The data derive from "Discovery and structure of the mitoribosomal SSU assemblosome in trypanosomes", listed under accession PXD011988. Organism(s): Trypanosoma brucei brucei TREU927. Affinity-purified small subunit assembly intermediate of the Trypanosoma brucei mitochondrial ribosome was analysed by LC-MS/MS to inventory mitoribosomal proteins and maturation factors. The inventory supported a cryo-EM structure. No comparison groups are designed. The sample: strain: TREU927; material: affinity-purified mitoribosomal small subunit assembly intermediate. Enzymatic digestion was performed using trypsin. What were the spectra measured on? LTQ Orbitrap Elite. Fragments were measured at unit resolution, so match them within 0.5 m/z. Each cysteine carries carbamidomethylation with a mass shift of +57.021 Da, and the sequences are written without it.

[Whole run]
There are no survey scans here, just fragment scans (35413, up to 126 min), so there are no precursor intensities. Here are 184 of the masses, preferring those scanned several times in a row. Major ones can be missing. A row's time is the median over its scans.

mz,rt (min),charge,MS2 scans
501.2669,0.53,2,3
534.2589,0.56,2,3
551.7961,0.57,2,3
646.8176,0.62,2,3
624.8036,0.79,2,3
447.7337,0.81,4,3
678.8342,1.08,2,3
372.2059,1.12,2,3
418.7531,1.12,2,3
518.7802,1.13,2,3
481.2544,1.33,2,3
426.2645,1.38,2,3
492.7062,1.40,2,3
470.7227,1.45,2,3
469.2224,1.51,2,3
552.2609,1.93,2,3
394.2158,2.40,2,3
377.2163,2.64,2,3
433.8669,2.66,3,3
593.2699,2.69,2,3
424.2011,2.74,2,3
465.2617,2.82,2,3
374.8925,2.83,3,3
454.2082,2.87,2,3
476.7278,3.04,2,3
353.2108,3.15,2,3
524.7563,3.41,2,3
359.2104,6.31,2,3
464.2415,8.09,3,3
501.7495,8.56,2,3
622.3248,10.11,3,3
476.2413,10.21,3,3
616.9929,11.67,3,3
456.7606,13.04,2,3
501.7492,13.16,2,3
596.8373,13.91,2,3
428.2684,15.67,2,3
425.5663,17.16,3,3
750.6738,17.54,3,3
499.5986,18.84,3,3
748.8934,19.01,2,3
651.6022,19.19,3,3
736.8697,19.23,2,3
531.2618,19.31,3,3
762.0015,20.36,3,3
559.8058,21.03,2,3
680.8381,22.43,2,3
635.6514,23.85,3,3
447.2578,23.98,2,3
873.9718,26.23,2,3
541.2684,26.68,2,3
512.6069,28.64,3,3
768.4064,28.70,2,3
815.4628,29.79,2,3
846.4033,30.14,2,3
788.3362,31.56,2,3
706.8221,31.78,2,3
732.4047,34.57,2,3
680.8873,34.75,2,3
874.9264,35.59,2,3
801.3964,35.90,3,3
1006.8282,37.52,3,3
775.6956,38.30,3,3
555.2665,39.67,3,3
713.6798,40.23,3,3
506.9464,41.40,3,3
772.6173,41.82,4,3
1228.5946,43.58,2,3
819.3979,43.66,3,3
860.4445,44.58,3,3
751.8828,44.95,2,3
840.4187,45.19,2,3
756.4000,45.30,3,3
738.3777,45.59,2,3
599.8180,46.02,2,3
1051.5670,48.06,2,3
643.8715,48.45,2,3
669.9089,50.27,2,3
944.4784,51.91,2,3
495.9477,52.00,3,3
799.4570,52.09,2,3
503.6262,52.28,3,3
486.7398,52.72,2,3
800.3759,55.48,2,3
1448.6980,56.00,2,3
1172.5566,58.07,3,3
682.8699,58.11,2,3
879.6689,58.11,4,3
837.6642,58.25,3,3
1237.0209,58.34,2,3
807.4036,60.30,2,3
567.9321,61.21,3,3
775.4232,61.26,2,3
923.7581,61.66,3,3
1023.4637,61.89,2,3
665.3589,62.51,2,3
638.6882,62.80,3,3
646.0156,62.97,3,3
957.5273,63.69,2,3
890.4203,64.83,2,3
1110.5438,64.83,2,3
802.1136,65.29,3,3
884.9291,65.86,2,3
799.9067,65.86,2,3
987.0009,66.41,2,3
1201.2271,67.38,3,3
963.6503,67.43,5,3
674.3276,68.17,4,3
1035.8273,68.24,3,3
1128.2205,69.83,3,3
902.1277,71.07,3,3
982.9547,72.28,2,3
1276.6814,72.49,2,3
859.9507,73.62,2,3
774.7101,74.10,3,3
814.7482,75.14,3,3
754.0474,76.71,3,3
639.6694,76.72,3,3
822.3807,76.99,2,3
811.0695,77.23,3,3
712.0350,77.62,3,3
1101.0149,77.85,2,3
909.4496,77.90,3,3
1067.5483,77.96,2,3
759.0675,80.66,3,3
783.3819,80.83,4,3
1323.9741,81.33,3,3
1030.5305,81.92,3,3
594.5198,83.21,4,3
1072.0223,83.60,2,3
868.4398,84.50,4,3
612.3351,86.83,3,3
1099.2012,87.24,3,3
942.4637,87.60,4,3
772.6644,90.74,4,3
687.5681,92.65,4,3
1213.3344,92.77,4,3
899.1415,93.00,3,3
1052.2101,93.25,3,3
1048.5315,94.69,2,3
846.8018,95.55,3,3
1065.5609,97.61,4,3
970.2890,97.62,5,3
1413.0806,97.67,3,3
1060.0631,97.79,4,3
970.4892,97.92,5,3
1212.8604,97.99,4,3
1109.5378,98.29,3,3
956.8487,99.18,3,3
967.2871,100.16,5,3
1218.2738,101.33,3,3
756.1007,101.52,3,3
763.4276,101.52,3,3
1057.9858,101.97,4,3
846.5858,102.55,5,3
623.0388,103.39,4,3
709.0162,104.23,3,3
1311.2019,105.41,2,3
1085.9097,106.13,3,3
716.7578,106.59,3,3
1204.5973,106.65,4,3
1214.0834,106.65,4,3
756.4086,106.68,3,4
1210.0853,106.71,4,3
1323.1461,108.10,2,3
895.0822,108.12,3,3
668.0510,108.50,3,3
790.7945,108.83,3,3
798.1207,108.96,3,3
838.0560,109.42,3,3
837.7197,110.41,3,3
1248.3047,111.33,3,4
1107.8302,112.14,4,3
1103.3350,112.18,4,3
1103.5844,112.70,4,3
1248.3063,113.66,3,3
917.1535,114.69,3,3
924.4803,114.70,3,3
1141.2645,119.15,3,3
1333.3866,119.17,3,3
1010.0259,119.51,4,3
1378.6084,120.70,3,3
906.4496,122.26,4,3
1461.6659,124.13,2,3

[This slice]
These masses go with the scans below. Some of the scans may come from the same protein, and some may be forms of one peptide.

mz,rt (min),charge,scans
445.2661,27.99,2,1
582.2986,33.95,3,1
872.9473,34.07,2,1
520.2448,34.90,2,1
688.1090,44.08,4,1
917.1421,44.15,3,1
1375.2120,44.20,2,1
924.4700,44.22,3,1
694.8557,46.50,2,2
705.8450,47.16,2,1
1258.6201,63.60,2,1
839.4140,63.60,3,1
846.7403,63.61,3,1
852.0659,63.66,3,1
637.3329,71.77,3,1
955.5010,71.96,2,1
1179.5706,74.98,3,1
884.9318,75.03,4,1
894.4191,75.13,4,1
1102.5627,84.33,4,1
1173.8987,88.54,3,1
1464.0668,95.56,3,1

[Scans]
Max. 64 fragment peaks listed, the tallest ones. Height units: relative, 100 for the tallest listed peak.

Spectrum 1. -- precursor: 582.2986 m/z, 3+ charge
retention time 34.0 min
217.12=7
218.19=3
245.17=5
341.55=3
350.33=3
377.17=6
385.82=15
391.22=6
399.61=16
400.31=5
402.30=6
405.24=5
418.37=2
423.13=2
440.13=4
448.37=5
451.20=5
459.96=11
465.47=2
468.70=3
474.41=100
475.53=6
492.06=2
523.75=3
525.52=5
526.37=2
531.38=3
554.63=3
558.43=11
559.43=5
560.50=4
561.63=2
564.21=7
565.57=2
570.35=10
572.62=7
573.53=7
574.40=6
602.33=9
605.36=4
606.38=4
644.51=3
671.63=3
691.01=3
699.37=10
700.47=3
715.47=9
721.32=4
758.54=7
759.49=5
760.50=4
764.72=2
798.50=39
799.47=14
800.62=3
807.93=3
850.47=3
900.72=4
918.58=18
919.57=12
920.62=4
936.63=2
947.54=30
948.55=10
Proposed peptide: AERDINVPEDGLAFAK (confident, 99%)
Peak assignments:
y9^2+: 474.41
b7: 798.50
y9: 947.54
b7^2+: 399.61
b7 13C: 799.47
b6: 699.37
y9 13C: 948.55
b10^2+: 570.35
y6: 606.38
y7: 721.32
y8: 850.47
b6 13C: 700.47

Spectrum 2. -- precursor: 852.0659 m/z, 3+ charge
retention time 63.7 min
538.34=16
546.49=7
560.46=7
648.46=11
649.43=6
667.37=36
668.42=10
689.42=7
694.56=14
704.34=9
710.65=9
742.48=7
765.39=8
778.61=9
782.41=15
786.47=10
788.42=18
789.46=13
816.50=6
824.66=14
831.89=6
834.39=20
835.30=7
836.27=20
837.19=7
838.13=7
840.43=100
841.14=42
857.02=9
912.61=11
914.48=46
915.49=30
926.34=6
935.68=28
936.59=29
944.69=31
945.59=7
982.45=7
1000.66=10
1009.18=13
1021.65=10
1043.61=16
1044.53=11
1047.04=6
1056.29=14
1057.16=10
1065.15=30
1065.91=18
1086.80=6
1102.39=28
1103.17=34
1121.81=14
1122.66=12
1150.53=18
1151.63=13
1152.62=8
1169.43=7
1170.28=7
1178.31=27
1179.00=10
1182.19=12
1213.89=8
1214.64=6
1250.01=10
Proposed peptide: QALLSSLEGPLPCPAAEDESLYR with a calcium ion in place of two protons (+37.947 Da); the site is not settled (probable, 90%)
Peak assignments:
y5: 667.37
b18^2+: 944.69
y19^2+: 1065.15
b18-H2O^2+: 935.68
y21^2+: 1178.31
y10: 1150.53
b20-H2O^2+: 1043.61
y4: 538.34
y6: 782.41
y20^2+: 1121.81
b19^2+: 1009.18
y10 13C: 1151.63
y18^2+: 1021.65
y5 13C: 668.42
y12^2+: 704.34
y22^2+: 1213.89
y6-NH3: 765.39
y15^2+: 838.13
y8: 982.45
b14-H2O^2+: 742.48

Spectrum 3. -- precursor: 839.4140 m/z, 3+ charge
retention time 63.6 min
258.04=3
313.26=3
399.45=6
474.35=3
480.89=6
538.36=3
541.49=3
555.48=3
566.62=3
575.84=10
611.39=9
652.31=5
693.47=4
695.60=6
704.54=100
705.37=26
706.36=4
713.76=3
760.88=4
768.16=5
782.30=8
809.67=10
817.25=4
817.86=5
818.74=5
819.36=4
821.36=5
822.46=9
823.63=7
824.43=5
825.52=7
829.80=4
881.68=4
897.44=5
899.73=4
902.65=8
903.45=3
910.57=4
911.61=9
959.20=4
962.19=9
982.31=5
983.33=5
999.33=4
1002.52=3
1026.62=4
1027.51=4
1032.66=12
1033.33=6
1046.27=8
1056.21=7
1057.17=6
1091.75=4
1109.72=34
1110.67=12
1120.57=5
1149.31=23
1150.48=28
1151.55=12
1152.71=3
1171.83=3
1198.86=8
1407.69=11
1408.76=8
Compared with scan 2, this peptide measures about 37.96 Da lighter. The peaks in common include that scan's y4, y6, y10 and y12^2+. Moved by the same mass, divided by the ion's charge: scan 2's y18^2+ to 1002.52, y19^2+ to 1046.27.
Proposed peptide: QALLSSLEGPLPCPAAEDESLYR (confident, 99%)
Peak assignments:
y12^2+: 704.54
b11: 1109.72
y10: 1150.48
b11 13C: 1110.67
y10 13C: 1151.55
y12: 1407.69
y10^2+: 575.84
y14^2+: 809.67
y7: 911.61
y6: 782.30
y19^2+: 1046.27
y16^2+: 902.65
y12 13C: 1408.76
b8-NH3: 825.52
b15^2+: 768.16
b9: 899.73
y13^2+: 760.88
y17^2+: 959.20
b11-H2O: 1091.75
b3: 313.26
b22^2+: 1171.83
b11^2+: 555.48
y4: 538.36
y18^2+: 1002.52

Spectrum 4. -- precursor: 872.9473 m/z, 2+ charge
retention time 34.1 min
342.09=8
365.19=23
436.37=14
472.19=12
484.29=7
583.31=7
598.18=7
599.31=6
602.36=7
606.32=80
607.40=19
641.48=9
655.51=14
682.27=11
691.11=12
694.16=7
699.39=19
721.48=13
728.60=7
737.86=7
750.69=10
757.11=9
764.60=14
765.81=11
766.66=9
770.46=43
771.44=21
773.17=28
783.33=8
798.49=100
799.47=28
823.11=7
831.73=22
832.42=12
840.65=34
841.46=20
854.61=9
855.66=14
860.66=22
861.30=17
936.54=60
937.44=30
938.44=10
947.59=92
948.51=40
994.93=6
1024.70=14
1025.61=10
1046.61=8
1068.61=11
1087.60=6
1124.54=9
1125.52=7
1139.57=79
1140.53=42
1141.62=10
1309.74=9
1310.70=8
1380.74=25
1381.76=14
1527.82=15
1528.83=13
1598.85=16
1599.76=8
The same neutral mass as scan 1, at another charge and at about the same time. Recurring here: scan 1's b6, b7, y6, y7 and y9.
Proposed peptide: AERDINVPEDGLAFAK (confident, 99%)
Peak assignments:
b7: 798.49
y9: 947.59
y6: 606.32
b10: 1139.57
a7: 770.46
b10 13C: 1140.53
y9 13C: 948.51
b7 13C: 799.47
y14^2+: 773.17
b13: 1380.74
y3: 365.19
b6: 699.39
y6 13C: 607.40
b15: 1598.85
b14: 1527.82
b12^2+: 655.51
b9: 1024.70
b13 13C: 1381.76
y4: 436.37
y7: 721.48
b14 13C: 1528.83
b13^2+: 691.11
b4: 472.19
y8-H2O: 832.42
b9 13C: 1025.61
b12: 1309.74
y10: 1046.61
b12 13C: 1310.70
b15 13C: 1599.76

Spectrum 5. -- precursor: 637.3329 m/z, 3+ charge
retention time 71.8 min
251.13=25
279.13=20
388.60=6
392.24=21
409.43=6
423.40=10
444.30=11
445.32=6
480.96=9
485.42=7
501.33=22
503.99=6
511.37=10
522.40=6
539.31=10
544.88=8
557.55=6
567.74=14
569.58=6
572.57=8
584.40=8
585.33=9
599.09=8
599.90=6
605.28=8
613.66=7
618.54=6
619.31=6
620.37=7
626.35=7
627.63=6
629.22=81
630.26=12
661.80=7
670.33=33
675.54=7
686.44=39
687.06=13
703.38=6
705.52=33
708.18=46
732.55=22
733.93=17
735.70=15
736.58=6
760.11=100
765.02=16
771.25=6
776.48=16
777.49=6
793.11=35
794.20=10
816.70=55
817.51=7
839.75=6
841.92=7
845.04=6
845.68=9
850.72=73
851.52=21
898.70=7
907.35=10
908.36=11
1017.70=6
Proposed peptide: DYLFDPNRIFGAGGLVR (confident, 99%)
Peak assignments:
y14^2+: 760.11
y12^2+ or y7: 629.22
y15^2+: 816.70
y13^2+: 686.44
b12^2+: 705.52
a2 or y5^2+: 251.13
y5: 501.33
b3: 392.24
b2: 279.13
b13^2+: 733.93
y8: 776.48
b9^2+: 567.74
y4: 444.30
b8^2+: 511.37
b4: 539.31
a5: 626.35
y8 13C: 777.49

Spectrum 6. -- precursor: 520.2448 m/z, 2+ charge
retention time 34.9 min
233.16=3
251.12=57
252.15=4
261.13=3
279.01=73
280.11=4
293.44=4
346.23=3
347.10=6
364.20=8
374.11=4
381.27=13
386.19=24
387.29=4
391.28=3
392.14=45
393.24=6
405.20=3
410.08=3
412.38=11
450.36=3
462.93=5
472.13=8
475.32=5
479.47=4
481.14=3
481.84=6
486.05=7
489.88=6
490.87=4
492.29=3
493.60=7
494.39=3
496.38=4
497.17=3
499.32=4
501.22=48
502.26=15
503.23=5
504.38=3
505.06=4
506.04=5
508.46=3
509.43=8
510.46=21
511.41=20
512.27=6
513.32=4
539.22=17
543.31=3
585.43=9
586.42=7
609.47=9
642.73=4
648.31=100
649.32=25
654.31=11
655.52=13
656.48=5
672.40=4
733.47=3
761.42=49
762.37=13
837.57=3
Compared with scan 5, the neutral mass is about 870.50 Da lighter. The peaks in common include that scan's b2, b3 and b4. Moved by the same mass, divided by the ion's charge: that scan's y15^2+ to 381.27 (y6^2+ here).
Proposed peptide: DYLFDPNR (confident, 99%)
Peak assignments:
y5: 648.31
b2: 279.01
a2: 251.12
y6: 761.42
y4: 501.22
b3: 392.14
y5 13C: 649.32
y3: 386.19
b4: 539.22
y4 13C: 502.26
y6^2+: 381.27
y6 13C: 762.37
b5: 654.31
a3: 364.20
b3 13C: 393.24
b3-H2O: 374.11
y3 13C: 387.29
b2-H2O: 261.13

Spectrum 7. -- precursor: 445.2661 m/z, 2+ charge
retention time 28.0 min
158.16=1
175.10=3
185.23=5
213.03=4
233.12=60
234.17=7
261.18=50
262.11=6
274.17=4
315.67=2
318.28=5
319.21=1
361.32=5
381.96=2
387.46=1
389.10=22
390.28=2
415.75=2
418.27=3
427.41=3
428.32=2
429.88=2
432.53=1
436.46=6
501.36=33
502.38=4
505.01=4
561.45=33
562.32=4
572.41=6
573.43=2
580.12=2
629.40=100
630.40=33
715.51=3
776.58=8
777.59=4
Proposed peptide: IFGAGGLVR (confident, 99%)
Peak assignments:
y7: 629.40
a2: 233.12
b2: 261.18
y5: 501.36
y7 13C: 630.40
b4 or y8^2+: 389.10
y8: 776.58
y6: 572.41
precursor-H2O^2+: 436.46
b3: 318.28
a4: 361.32
y5 13C: 502.38
y2: 274.17
y8 13C: 777.59
a5: 418.27
y4-NH3: 427.41
b8: 715.51
y1: 175.10
y6 13C: 573.43

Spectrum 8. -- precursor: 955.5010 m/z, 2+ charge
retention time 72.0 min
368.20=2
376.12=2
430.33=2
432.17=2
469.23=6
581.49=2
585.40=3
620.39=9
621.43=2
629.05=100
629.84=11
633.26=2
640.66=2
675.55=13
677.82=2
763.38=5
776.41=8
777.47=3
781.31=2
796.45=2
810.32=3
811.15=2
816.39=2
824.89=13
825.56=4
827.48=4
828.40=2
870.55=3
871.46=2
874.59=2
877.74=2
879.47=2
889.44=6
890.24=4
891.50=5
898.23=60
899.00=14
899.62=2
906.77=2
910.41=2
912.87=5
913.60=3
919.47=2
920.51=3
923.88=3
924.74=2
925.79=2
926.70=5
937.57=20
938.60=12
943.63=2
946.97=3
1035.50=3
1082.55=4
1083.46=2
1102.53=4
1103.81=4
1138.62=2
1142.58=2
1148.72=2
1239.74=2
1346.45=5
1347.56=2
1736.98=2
Proposed peptide: DYLFDPNRIFGAGGLVR (probable, 90%)
Peak assignments:
y12^2+ or y7: 629.05
y16^2+: 898.23
y8: 776.41
y9: 889.44
y8 13C: 777.47
y15^2+: 816.39
y12-NH3: 1239.74

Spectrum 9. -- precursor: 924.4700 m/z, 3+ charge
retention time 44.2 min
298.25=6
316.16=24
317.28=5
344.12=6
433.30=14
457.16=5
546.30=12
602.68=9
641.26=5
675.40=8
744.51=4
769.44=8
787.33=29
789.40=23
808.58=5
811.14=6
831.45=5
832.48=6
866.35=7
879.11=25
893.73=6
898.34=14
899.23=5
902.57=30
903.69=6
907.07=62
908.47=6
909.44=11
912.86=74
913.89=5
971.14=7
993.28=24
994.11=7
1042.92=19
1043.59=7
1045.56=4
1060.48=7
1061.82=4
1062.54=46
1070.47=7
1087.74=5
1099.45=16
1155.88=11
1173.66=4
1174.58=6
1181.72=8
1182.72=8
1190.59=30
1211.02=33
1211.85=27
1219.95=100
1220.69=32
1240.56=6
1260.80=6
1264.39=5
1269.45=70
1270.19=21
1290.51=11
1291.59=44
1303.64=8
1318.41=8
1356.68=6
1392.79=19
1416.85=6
Proposed peptide: HPVQLIVPSANPLSDAAAHSEVFGHR with a sodium ion in place of a proton (+21.982 Da) (unlocalised) (probable, 90%)
Peak assignments:
y23^2+: 1219.95
y24^2+: 1269.45
b18^2+: 902.57
y25^3+: 879.11
b3-H2O: 316.16
y19^2+: 993.28
y20^2+: 1042.92
y21^2+: 1099.45
b25-H2O^2+ or b25-NH3^2+: 1290.51
y22^2+: 1155.88
b7-H2O: 769.44
y11: 1181.72
b19^2+: 971.14
y15^2+: 808.58
y6: 744.51

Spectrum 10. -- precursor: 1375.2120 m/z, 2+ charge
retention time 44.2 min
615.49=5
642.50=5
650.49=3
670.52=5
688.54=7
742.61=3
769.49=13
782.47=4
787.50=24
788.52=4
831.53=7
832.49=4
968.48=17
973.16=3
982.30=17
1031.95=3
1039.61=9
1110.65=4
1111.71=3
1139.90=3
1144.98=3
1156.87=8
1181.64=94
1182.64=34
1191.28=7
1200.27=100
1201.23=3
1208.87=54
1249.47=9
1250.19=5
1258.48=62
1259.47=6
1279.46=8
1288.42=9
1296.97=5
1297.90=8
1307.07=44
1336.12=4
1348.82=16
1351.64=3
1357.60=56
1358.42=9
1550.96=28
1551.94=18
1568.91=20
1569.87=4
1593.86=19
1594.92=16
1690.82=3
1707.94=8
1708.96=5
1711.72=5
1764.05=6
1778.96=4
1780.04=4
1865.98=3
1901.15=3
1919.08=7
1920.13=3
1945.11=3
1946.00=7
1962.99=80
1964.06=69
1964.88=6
Compared with scan 9, this peptide measures about 21.98 Da lighter. Shared peaks include that scan's y11. Moved by the same mass, divided by the ion's charge: scan 9's y19^2+ to 982.30, y23^2+ to 1208.87, y24^2+ to 1258.48.
Proposed peptide: HPVQLIVPSANPLSDAAAHSEVFGHR (confident, 99%)
Peak assignments:
y11: 1181.64
y19: 1962.99
y19 13C: 1964.06
y24^2+: 1258.48
y23^2+: 1208.87
y25^2+: 1307.07
y11 13C: 1182.64
b15-H2O: 1550.96
b7: 787.50
b15: 1568.91
y15: 1593.86
b15-H2O 13C: 1551.94
y19^2+: 982.30
y8: 968.48
y15 13C: 1594.92
b13-H2O: 1348.82
b7-H2O: 769.49
y9: 1039.61
y24-H2O^2+: 1249.47
b25^2+: 1288.42
y16: 1707.94
y7: 831.53
b6: 688.54
b19: 1919.08
y19-NH3: 1946.00
b18-H2O: 1764.05
y5: 615.49
y16 13C: 1708.96
b6-H2O: 670.52
y10: 1110.65
y17 13C: 1780.04
y7 13C: 832.49
y17: 1778.96
b15 13C: 1569.87
b7 13C: 788.52
b19-H2O: 1901.15
y10 13C: 1111.71
y19-H2O: 1945.11
y18: 1865.98
y16-NH3: 1690.82
b19 13C: 1920.13

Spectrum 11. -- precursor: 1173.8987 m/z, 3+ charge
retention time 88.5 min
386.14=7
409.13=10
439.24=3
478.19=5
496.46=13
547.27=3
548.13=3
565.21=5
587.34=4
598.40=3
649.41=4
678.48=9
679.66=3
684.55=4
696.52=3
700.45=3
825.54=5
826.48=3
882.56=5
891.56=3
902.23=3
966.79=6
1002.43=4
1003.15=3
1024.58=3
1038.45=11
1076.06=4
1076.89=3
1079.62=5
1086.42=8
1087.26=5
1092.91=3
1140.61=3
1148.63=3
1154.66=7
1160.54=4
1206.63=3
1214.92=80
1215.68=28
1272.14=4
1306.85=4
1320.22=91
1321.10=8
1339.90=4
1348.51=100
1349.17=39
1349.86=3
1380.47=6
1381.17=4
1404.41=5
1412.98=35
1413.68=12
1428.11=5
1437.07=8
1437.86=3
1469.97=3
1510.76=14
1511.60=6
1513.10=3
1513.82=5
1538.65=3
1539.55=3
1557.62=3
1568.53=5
Proposed peptide: [Gln->pyro-Glu]-QALLSSLEGPLPCPAAEDESLYRDYLFDPNR (confident, 99%)
Peak assignments:
y23^2+: 1348.51
y20^2+: 1214.92
y24^2+: 1412.98
b5: 496.46
b4: 409.13
b7-H2O: 678.48
b26^2+: 1437.07
y3: 386.14
b5-H2O: 478.19
b9: 882.56
b6-H2O: 565.21
b8: 825.54
b7: 696.52
b7-H2O 13C: 679.66
y9^2+: 598.40

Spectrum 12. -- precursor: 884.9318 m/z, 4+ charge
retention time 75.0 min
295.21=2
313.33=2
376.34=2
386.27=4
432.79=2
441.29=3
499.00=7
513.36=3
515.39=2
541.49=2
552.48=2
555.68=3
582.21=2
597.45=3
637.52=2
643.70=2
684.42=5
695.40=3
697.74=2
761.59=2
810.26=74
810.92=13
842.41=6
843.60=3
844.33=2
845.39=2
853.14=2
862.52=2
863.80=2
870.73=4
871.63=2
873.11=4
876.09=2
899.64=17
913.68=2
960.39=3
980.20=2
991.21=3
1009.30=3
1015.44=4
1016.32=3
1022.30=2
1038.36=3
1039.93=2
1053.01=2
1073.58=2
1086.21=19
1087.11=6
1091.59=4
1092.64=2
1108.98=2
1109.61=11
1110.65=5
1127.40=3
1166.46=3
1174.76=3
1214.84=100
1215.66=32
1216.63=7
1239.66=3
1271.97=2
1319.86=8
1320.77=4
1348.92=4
Against scan 11, the neutral mass is about 17.02 Da heavier. Shared peaks include that scan's y3 and y20^2+. Moved by the same mass: that scan's b5 to 513.36, b8 to 842.41, b9 to 899.64.
Proposed peptide: QALLSSLEGPLPCPAAEDESLYRDYLFDPNR (probable, 90%)
Peak assignments:
y20^2+: 1214.84
y20^3+: 810.26
y18^2+: 1086.21
b9: 899.64
b11: 1109.61
y22^2+: 1319.86
b8: 842.41
b11 13C: 1110.65
y3: 386.27
b11-H2O: 1091.59
b5: 513.36
b7-H2O: 695.40
b8 13C: 843.60
y6: 761.59
b3-H2O: 295.21
b3: 313.33

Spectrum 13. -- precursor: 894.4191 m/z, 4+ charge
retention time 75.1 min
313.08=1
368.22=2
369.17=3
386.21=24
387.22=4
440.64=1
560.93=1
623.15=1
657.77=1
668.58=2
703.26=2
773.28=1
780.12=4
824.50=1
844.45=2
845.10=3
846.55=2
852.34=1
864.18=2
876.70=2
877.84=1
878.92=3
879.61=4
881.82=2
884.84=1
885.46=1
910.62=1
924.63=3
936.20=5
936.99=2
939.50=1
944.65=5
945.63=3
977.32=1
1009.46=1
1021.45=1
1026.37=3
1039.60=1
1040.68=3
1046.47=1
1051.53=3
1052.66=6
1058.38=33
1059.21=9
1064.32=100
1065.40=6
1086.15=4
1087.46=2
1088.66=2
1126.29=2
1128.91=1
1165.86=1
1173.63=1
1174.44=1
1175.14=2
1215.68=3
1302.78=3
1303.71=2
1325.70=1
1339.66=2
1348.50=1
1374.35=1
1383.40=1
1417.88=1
Proposed peptide: QALLSSLEGPLPCPAAEDESLYRDYLFDPNR with a potassium ion in place of a proton (+37.956 Da) (unlocalised) (possible, 40%)
Peak assignments:
y3: 386.21
b20^2+: 1052.66
b18^2+: 944.65
y3 13C: 387.22
y18^2+: 1086.15
y12^2+: 780.12
y7: 924.63
y3-NH3: 369.17
y3-H2O: 368.22

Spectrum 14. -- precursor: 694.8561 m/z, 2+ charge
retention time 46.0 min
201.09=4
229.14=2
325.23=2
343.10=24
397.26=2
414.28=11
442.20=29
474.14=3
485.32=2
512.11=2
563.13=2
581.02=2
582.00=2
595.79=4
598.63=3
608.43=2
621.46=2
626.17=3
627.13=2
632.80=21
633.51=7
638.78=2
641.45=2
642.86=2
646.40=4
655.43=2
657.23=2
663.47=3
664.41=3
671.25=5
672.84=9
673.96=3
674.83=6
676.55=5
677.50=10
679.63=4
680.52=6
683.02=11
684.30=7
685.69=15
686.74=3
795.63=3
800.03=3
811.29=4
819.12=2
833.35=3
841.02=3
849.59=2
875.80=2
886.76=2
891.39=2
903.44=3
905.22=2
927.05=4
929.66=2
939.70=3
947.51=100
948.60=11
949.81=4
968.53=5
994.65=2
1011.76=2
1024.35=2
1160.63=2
Relative to scan 1, the neutral mass is about 356.18 Da lighter. Recurring here: scan 1's y9. Moved by the same mass: scan 1's b6 to 343.10 (b3 here), b7 to 442.20 (b4 here).
Proposed peptide: DINVPEDGLAFAK (probable, 90%)
Peak assignments:
y9: 947.51
b4: 442.20
b3: 343.10
precursor-H2O^2+: 685.69
y9 13C: 948.60
a4: 414.28
y8-NH3: 833.35
b10: 1024.35
y11: 1160.63
b2: 229.14

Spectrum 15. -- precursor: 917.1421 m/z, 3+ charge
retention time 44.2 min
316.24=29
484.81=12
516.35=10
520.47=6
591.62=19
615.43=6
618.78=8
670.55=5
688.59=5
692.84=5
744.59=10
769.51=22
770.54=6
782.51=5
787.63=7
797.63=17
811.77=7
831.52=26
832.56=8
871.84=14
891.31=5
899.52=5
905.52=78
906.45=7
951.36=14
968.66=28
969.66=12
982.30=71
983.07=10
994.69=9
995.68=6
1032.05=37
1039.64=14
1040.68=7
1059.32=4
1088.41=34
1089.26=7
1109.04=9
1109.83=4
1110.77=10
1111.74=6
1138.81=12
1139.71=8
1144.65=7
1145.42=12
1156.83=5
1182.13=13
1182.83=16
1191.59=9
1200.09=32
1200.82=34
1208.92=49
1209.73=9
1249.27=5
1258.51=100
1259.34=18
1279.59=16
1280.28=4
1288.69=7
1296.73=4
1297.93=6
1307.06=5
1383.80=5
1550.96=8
The same neutral mass as scan 10, at another charge and at about the same time. Recurring here: scan 10's y7, y8, y9, y10, y19^2+, y23^2+, y24^2+ and y25^2+.
Proposed peptide: HPVQLIVPSANPLSDAAAHSEVFGHR (confident, 99%)
Peak assignments:
y24^2+: 1258.51
y19^2+: 982.30
y23^2+: 1208.92
y21^2+: 1088.41
b3-H2O: 316.24
y8: 968.66
y7: 831.52
b7-H2O: 769.51
y11^2+: 591.62
y15^2+: 797.63
y12-NH3 or b25-H2O^2+: 1279.59
b19-H2O^2+ or y8-NH3: 951.36
y25^3+: 871.84
y9: 1039.64
b11-H2O: 1138.81
y8^2+: 484.81
y8 13C: 969.66
y10: 1110.77
y4: 516.35
y6: 744.59
b20-H2O^2+: 994.69
b23^2+: 1191.59
b22-H2O^2+ or b22-NH3^2+: 1109.04
y7 13C: 832.56
b11-H2O 13C: 1139.71
b15-H2O: 1550.96
b7: 787.63
y22^2+: 1144.65
y9 13C: 1040.68
b16-H2O^2+: 811.77
y10 13C: 1111.74
y5: 615.43
y9^2+: 520.47
y25-H2O^2+: 1297.93
y25^2+: 1307.06
y24-H2O^2+: 1249.27
b11: 1156.83
b6-H2O: 670.55
b6: 688.59
y13: 1383.80
y12: 1296.73
b21-H2O^2+: 1059.32

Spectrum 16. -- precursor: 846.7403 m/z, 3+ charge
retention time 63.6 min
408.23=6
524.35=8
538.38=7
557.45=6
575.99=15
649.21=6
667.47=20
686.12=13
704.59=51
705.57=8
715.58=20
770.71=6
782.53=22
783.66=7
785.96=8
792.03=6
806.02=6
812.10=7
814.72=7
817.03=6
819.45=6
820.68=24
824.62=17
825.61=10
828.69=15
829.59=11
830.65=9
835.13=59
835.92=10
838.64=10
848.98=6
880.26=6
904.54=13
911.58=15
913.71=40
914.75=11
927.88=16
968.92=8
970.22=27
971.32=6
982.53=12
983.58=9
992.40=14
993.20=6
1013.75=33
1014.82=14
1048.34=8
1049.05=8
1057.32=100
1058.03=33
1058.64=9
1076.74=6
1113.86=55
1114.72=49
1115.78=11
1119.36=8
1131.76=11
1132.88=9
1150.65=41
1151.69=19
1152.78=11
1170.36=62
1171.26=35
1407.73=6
Proposed peptide: no confident match

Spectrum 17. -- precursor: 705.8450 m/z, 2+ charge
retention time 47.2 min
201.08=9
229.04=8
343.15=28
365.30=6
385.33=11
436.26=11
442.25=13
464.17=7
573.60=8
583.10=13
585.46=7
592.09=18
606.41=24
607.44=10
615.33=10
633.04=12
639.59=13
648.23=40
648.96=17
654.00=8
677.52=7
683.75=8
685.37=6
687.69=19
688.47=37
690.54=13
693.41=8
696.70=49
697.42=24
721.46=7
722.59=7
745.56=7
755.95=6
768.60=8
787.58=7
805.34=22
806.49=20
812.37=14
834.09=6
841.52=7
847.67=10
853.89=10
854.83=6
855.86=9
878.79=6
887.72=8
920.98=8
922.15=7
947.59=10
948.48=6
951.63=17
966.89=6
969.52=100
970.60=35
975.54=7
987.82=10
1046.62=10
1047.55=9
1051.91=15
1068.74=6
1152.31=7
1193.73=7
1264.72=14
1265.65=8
Relative to scan 14, this peptide measures about 21.98 Da heavier. Shared peaks include that scan's b2, b3 and b4. Shifted by that mass: scan 14's b10 to 1046.62, y9 to 969.52.
Proposed peptide: DINVPEDGLAFAK + a sodium ion in place of a proton (+21.982 Da) (site open) (probable, 90%)
Peak assignments:
y9: 969.52
precursor-H2O^2+: 696.70
y12^2+: 648.23
y9 13C: 970.60
b3: 343.15
y6: 606.41
b7: 805.34
y11^2+: 592.09
b12: 1264.72
b4: 442.25
y4: 436.26
y6 13C: 607.44
b10: 1046.62
a2 or y2-NH3: 201.08
b2: 229.04
b12 13C: 1265.65
b9: 975.54
b11: 1193.73
y7: 721.46
y3: 365.30

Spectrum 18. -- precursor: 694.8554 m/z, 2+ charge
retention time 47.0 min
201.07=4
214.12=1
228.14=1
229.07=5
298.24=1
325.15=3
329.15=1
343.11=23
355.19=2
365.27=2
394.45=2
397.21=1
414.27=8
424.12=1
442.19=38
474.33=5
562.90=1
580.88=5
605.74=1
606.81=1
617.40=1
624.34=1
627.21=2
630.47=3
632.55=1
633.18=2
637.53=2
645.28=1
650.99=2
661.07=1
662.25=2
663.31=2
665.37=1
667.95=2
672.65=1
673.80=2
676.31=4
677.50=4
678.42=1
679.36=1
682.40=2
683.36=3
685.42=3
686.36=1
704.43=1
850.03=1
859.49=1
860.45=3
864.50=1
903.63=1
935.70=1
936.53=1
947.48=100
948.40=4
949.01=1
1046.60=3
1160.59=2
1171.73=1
Same precursor as scan 14. The peaks in common include scan 14's b2, b3, b4, y9 and y11.
Proposed peptide: DINVPEDGLAFAK (confident, 99%)
Peak assignments:
y9: 947.48
b4: 442.19
b3: 343.11
a4: 414.27
b2: 229.07
y9^2+: 474.33
y11^2+: 580.88
y9 13C: 948.40
y10: 1046.60
b3-H2O: 325.15
y11: 1160.59

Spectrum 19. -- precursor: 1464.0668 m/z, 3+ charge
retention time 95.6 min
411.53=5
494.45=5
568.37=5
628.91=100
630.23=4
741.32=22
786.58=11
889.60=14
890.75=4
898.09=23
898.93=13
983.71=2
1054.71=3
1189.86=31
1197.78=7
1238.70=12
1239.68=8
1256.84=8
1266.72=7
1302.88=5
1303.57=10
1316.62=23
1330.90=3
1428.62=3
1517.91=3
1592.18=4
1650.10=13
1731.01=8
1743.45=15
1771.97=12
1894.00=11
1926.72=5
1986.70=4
Proposed peptide: [Gln->pyro-Glu]-QALLSSLEGPLPCPAAEDESLYRDYLFDPNRIFGAGGLVR (possible, 60%)
Peak assignments:
y12^2+: 628.91
b12: 1189.86
y16^2+: 898.09
b36^3+: 1316.62
y9: 889.60
y29^2+: 1650.10
y12-H2O: 1238.70
y12-H2O 13C: 1239.68
y12: 1256.84
y9 13C: 890.75
b15: 1517.91

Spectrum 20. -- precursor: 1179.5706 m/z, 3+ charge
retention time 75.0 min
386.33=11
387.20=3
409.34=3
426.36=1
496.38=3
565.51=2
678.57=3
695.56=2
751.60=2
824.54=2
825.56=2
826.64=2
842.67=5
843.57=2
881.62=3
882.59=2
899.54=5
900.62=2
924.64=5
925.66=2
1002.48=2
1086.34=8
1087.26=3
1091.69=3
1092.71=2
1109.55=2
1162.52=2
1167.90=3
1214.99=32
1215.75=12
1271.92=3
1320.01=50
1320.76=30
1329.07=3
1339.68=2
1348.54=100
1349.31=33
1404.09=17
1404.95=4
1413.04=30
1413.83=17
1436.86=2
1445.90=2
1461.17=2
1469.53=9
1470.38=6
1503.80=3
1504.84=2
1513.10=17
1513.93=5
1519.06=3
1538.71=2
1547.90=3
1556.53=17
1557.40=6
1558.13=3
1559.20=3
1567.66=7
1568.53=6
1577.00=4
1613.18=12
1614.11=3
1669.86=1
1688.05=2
The same neutral mass as scan 12, at another charge and at about the same time. Recurring here: scan 12's b8, b9, y3, y18^2+, y20^2+ and y22^2+.
Proposed peptide: QALLSSLEGPLPCPAAEDESLYRDYLFDPNR (probable, 90%)
Peak assignments:
y23^2+: 1348.54
y22^2+: 1320.01
y20^2+: 1214.99
y24^2+: 1413.04
y27^2+: 1556.53
y24-H2O^2+ or y24-NH3^2+: 1404.09
y26^2+: 1513.10
y28^2+: 1613.18
y3: 386.33
y25^2+: 1469.53
y18^2+: 1086.34
y7: 924.64
b9: 899.54
b8: 842.67
b4-NH3: 409.34
b9-H2O: 881.62
y26-H2O^2+: 1503.80
b5-NH3: 496.38
y3 13C: 387.20
b27^2+: 1519.06
b11-H2O: 1091.69
b8-NH3: 825.56
b8 13C: 843.57
y7 13C: 925.66
b9 13C: 900.62
b8-NH3 13C: 826.64
b9-H2O 13C: 882.59
b4: 426.36

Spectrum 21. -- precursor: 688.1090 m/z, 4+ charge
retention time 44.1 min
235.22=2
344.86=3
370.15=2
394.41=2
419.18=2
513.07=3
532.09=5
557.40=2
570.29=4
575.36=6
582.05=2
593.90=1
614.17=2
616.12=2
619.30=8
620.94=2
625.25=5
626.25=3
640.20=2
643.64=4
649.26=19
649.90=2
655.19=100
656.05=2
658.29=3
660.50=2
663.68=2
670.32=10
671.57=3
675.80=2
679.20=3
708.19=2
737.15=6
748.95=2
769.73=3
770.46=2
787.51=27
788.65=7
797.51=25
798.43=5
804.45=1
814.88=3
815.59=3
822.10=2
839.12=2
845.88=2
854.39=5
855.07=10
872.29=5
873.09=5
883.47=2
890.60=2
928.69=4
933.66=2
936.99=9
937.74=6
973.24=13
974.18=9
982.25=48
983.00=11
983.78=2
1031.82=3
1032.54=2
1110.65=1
Same neutral mass as scan 15, in a different charge state and at about the same time. Recurring here: scan 15's b7, y15^2+ and y19^2+.
Proposed peptide: HPVQLIVPSANPLSDAAAHSEVFGHR (probable, 90%)
Peak assignments:
y19^3+: 655.19
y19^2+: 982.25
b7: 787.51
y15^2+: 797.51
y19-H2O^3+ or y12^2+: 649.26
y19-H2O^2+: 973.24
b6-H2O: 670.32
b7 13C: 788.65
b5: 575.36
y16^2+: 854.39
b6^2+: 344.86
b5-H2O: 557.40
y18^2+: 933.66
b7-NH3: 770.46

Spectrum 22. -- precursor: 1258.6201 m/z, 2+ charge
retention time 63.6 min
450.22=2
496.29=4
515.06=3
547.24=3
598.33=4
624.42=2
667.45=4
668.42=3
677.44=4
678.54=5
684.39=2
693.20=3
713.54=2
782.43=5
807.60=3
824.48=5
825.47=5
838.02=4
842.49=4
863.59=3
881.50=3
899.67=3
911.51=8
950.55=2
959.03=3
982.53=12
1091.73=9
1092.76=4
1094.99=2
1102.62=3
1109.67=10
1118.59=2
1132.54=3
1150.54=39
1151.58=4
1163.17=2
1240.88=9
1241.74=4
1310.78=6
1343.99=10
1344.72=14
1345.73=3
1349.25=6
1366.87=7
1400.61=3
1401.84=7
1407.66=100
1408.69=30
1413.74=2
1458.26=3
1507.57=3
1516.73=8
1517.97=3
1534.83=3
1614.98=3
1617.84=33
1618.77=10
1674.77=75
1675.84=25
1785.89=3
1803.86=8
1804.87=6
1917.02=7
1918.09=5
Same neutral mass as scan 3, at another charge and at about the same time. Recurring here: scan 3's b9, b11, y6, y7, y10, y12 and y17^2+.
Proposed peptide: QALLSSLEGPLPCPAAEDESLYR (confident, 99%)
Peak assignments:
y12: 1407.66
y15: 1674.77
y10: 1150.54
y14: 1617.84
y12 13C: 1408.69
y15 13C: 1675.84
y8: 982.53
b11: 1109.67
y14 13C: 1618.77
b11-H2O: 1091.73
y16: 1803.86
y7: 911.51
y17: 1917.02
b13: 1366.87
y16 13C: 1804.87
y11: 1310.78
b8-H2O: 824.48
y6: 782.43
y17 13C: 1918.09
b8: 842.49
y10 13C: 1151.58
y5: 667.45
b5-NH3: 496.29
y15^2+: 838.02
b9-H2O: 881.50
b15: 1534.83
y16-H2O: 1785.89
b9: 899.67
y20^2+: 1102.62
y10-H2O: 1132.54
y17^2+: 959.03
b7: 713.54

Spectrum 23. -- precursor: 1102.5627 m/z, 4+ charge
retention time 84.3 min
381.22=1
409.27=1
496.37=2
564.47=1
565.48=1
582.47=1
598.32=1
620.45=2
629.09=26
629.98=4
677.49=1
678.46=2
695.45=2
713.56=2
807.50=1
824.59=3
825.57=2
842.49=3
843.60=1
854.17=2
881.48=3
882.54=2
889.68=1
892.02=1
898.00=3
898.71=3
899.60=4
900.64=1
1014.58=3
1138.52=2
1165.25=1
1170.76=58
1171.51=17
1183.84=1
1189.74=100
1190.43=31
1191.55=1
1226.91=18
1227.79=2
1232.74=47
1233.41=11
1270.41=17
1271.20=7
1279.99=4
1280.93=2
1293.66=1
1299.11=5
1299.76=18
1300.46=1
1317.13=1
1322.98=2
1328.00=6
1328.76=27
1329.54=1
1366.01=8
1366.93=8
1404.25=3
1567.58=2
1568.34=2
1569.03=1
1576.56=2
Relative to scan 22, this peptide measures about 1891.00 Da heavier. The peaks in common include scan 22's b8, b9 and b13.
Proposed peptide: QALLSSLEGPLPCPAAEDESLYRDYLFDPNRIFGAGGLVR (probable, 90%)
Peak assignments:
y32^3+ or b12-NH3: 1189.74
y33^3+: 1232.74
y12^2+: 629.09
y34^3+: 1270.41
b22^2+ or y20^2+: 1171.51
b13: 1366.93
y37^3+: 1366.01
b9: 899.60
y22^2+: 1279.99
y27^3+: 1014.58
b8-H2O: 824.59
b8: 842.49
b9-H2O: 881.48
y16^2+: 898.00
b9-H2O 13C: 882.54
b8 13C: 843.60
b9 13C: 900.64

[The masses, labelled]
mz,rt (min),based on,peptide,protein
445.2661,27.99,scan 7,IFGAGGLVR,Tb07.15M23.630
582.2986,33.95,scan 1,AERDINVPEDGLAFAK,Tb07.15M23.630
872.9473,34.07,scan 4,AERDINVPEDGLAFAK,Tb07.15M23.630
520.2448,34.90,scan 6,DYLFDPNR,Tb07.15M23.630
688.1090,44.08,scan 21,HPVQLIVPSANPLSDAAAHSEVFGHR,Tb07.15M23.630
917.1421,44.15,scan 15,HPVQLIVPSANPLSDAAAHSEVFGHR,Tb07.15M23.630
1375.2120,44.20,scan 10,HPVQLIVPSANPLSDAAAHSEVFGHR,Tb07.15M23.630
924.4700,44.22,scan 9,"HPVQLIVPSANPLSDAAAHSEVFGHR and a sodium ion in place of a proton (+21.982 Da), position not fixed by the fragments",Tb07.15M23.630
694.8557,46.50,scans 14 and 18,DINVPEDGLAFAK,Tb07.15M23.630
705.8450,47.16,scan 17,DINVPEDGLAFAK with a sodium ion in place of a proton (+21.982 Da) (unlocalised),Tb07.15M23.630
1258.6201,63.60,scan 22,QALLSSLEGPLPCPAAEDESLYR,Tb07.15M23.630
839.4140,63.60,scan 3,QALLSSLEGPLPCPAAEDESLYR,Tb07.15M23.630
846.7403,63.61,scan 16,unassigned,-
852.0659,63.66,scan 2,QALLSSLEGPLPCPAAEDESLYR with a calcium ion in place of two protons (+37.947 Da); the site is not settled,Tb07.15M23.630
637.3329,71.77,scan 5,DYLFDPNRIFGAGGLVR,Tb07.15M23.630
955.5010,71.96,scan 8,DYLFDPNRIFGAGGLVR,Tb07.15M23.630
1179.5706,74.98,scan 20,QALLSSLEGPLPCPAAEDESLYRDYLFDPNR,Tb07.15M23.630
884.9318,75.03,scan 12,QALLSSLEGPLPCPAAEDESLYRDYLFDPNR,Tb07.15M23.630
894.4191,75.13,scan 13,QALLSSLEGPLPCPAAEDESLYRDYLFDPNR with a potassium ion in place of a proton (+37.956 Da); the site is not settled (only a guess),"Tb07.15M23.630, if the peptide is right"
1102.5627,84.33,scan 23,QALLSSLEGPLPCPAAEDESLYRDYLFDPNRIFGAGGLVR,Tb07.15M23.630
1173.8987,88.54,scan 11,[Gln->pyro-Glu]-QALLSSLEGPLPCPAAEDESLYRDYLFDPNR,Tb07.15M23.630
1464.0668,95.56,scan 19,[Gln->pyro-Glu]-QALLSSLEGPLPCPAAEDESLYRDYLFDPNRIFGAGGLVR (uncertain),"Tb07.15M23.630, if the peptide is right"

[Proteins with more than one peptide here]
- Scans 1, 2, 3, 4, 5, 6, 7, 8, 9, 10, 11, 12, 14, 15, 17, 18, 20, 21, 22 and 23: 9 peptides of AB hydrolase-1 domain-containing protein (Tb07.15M23.630, Q57Y49). These scans cover residues 198-253 and 269-294 of its 378 residues. Scans 13 and 19 may belong here too.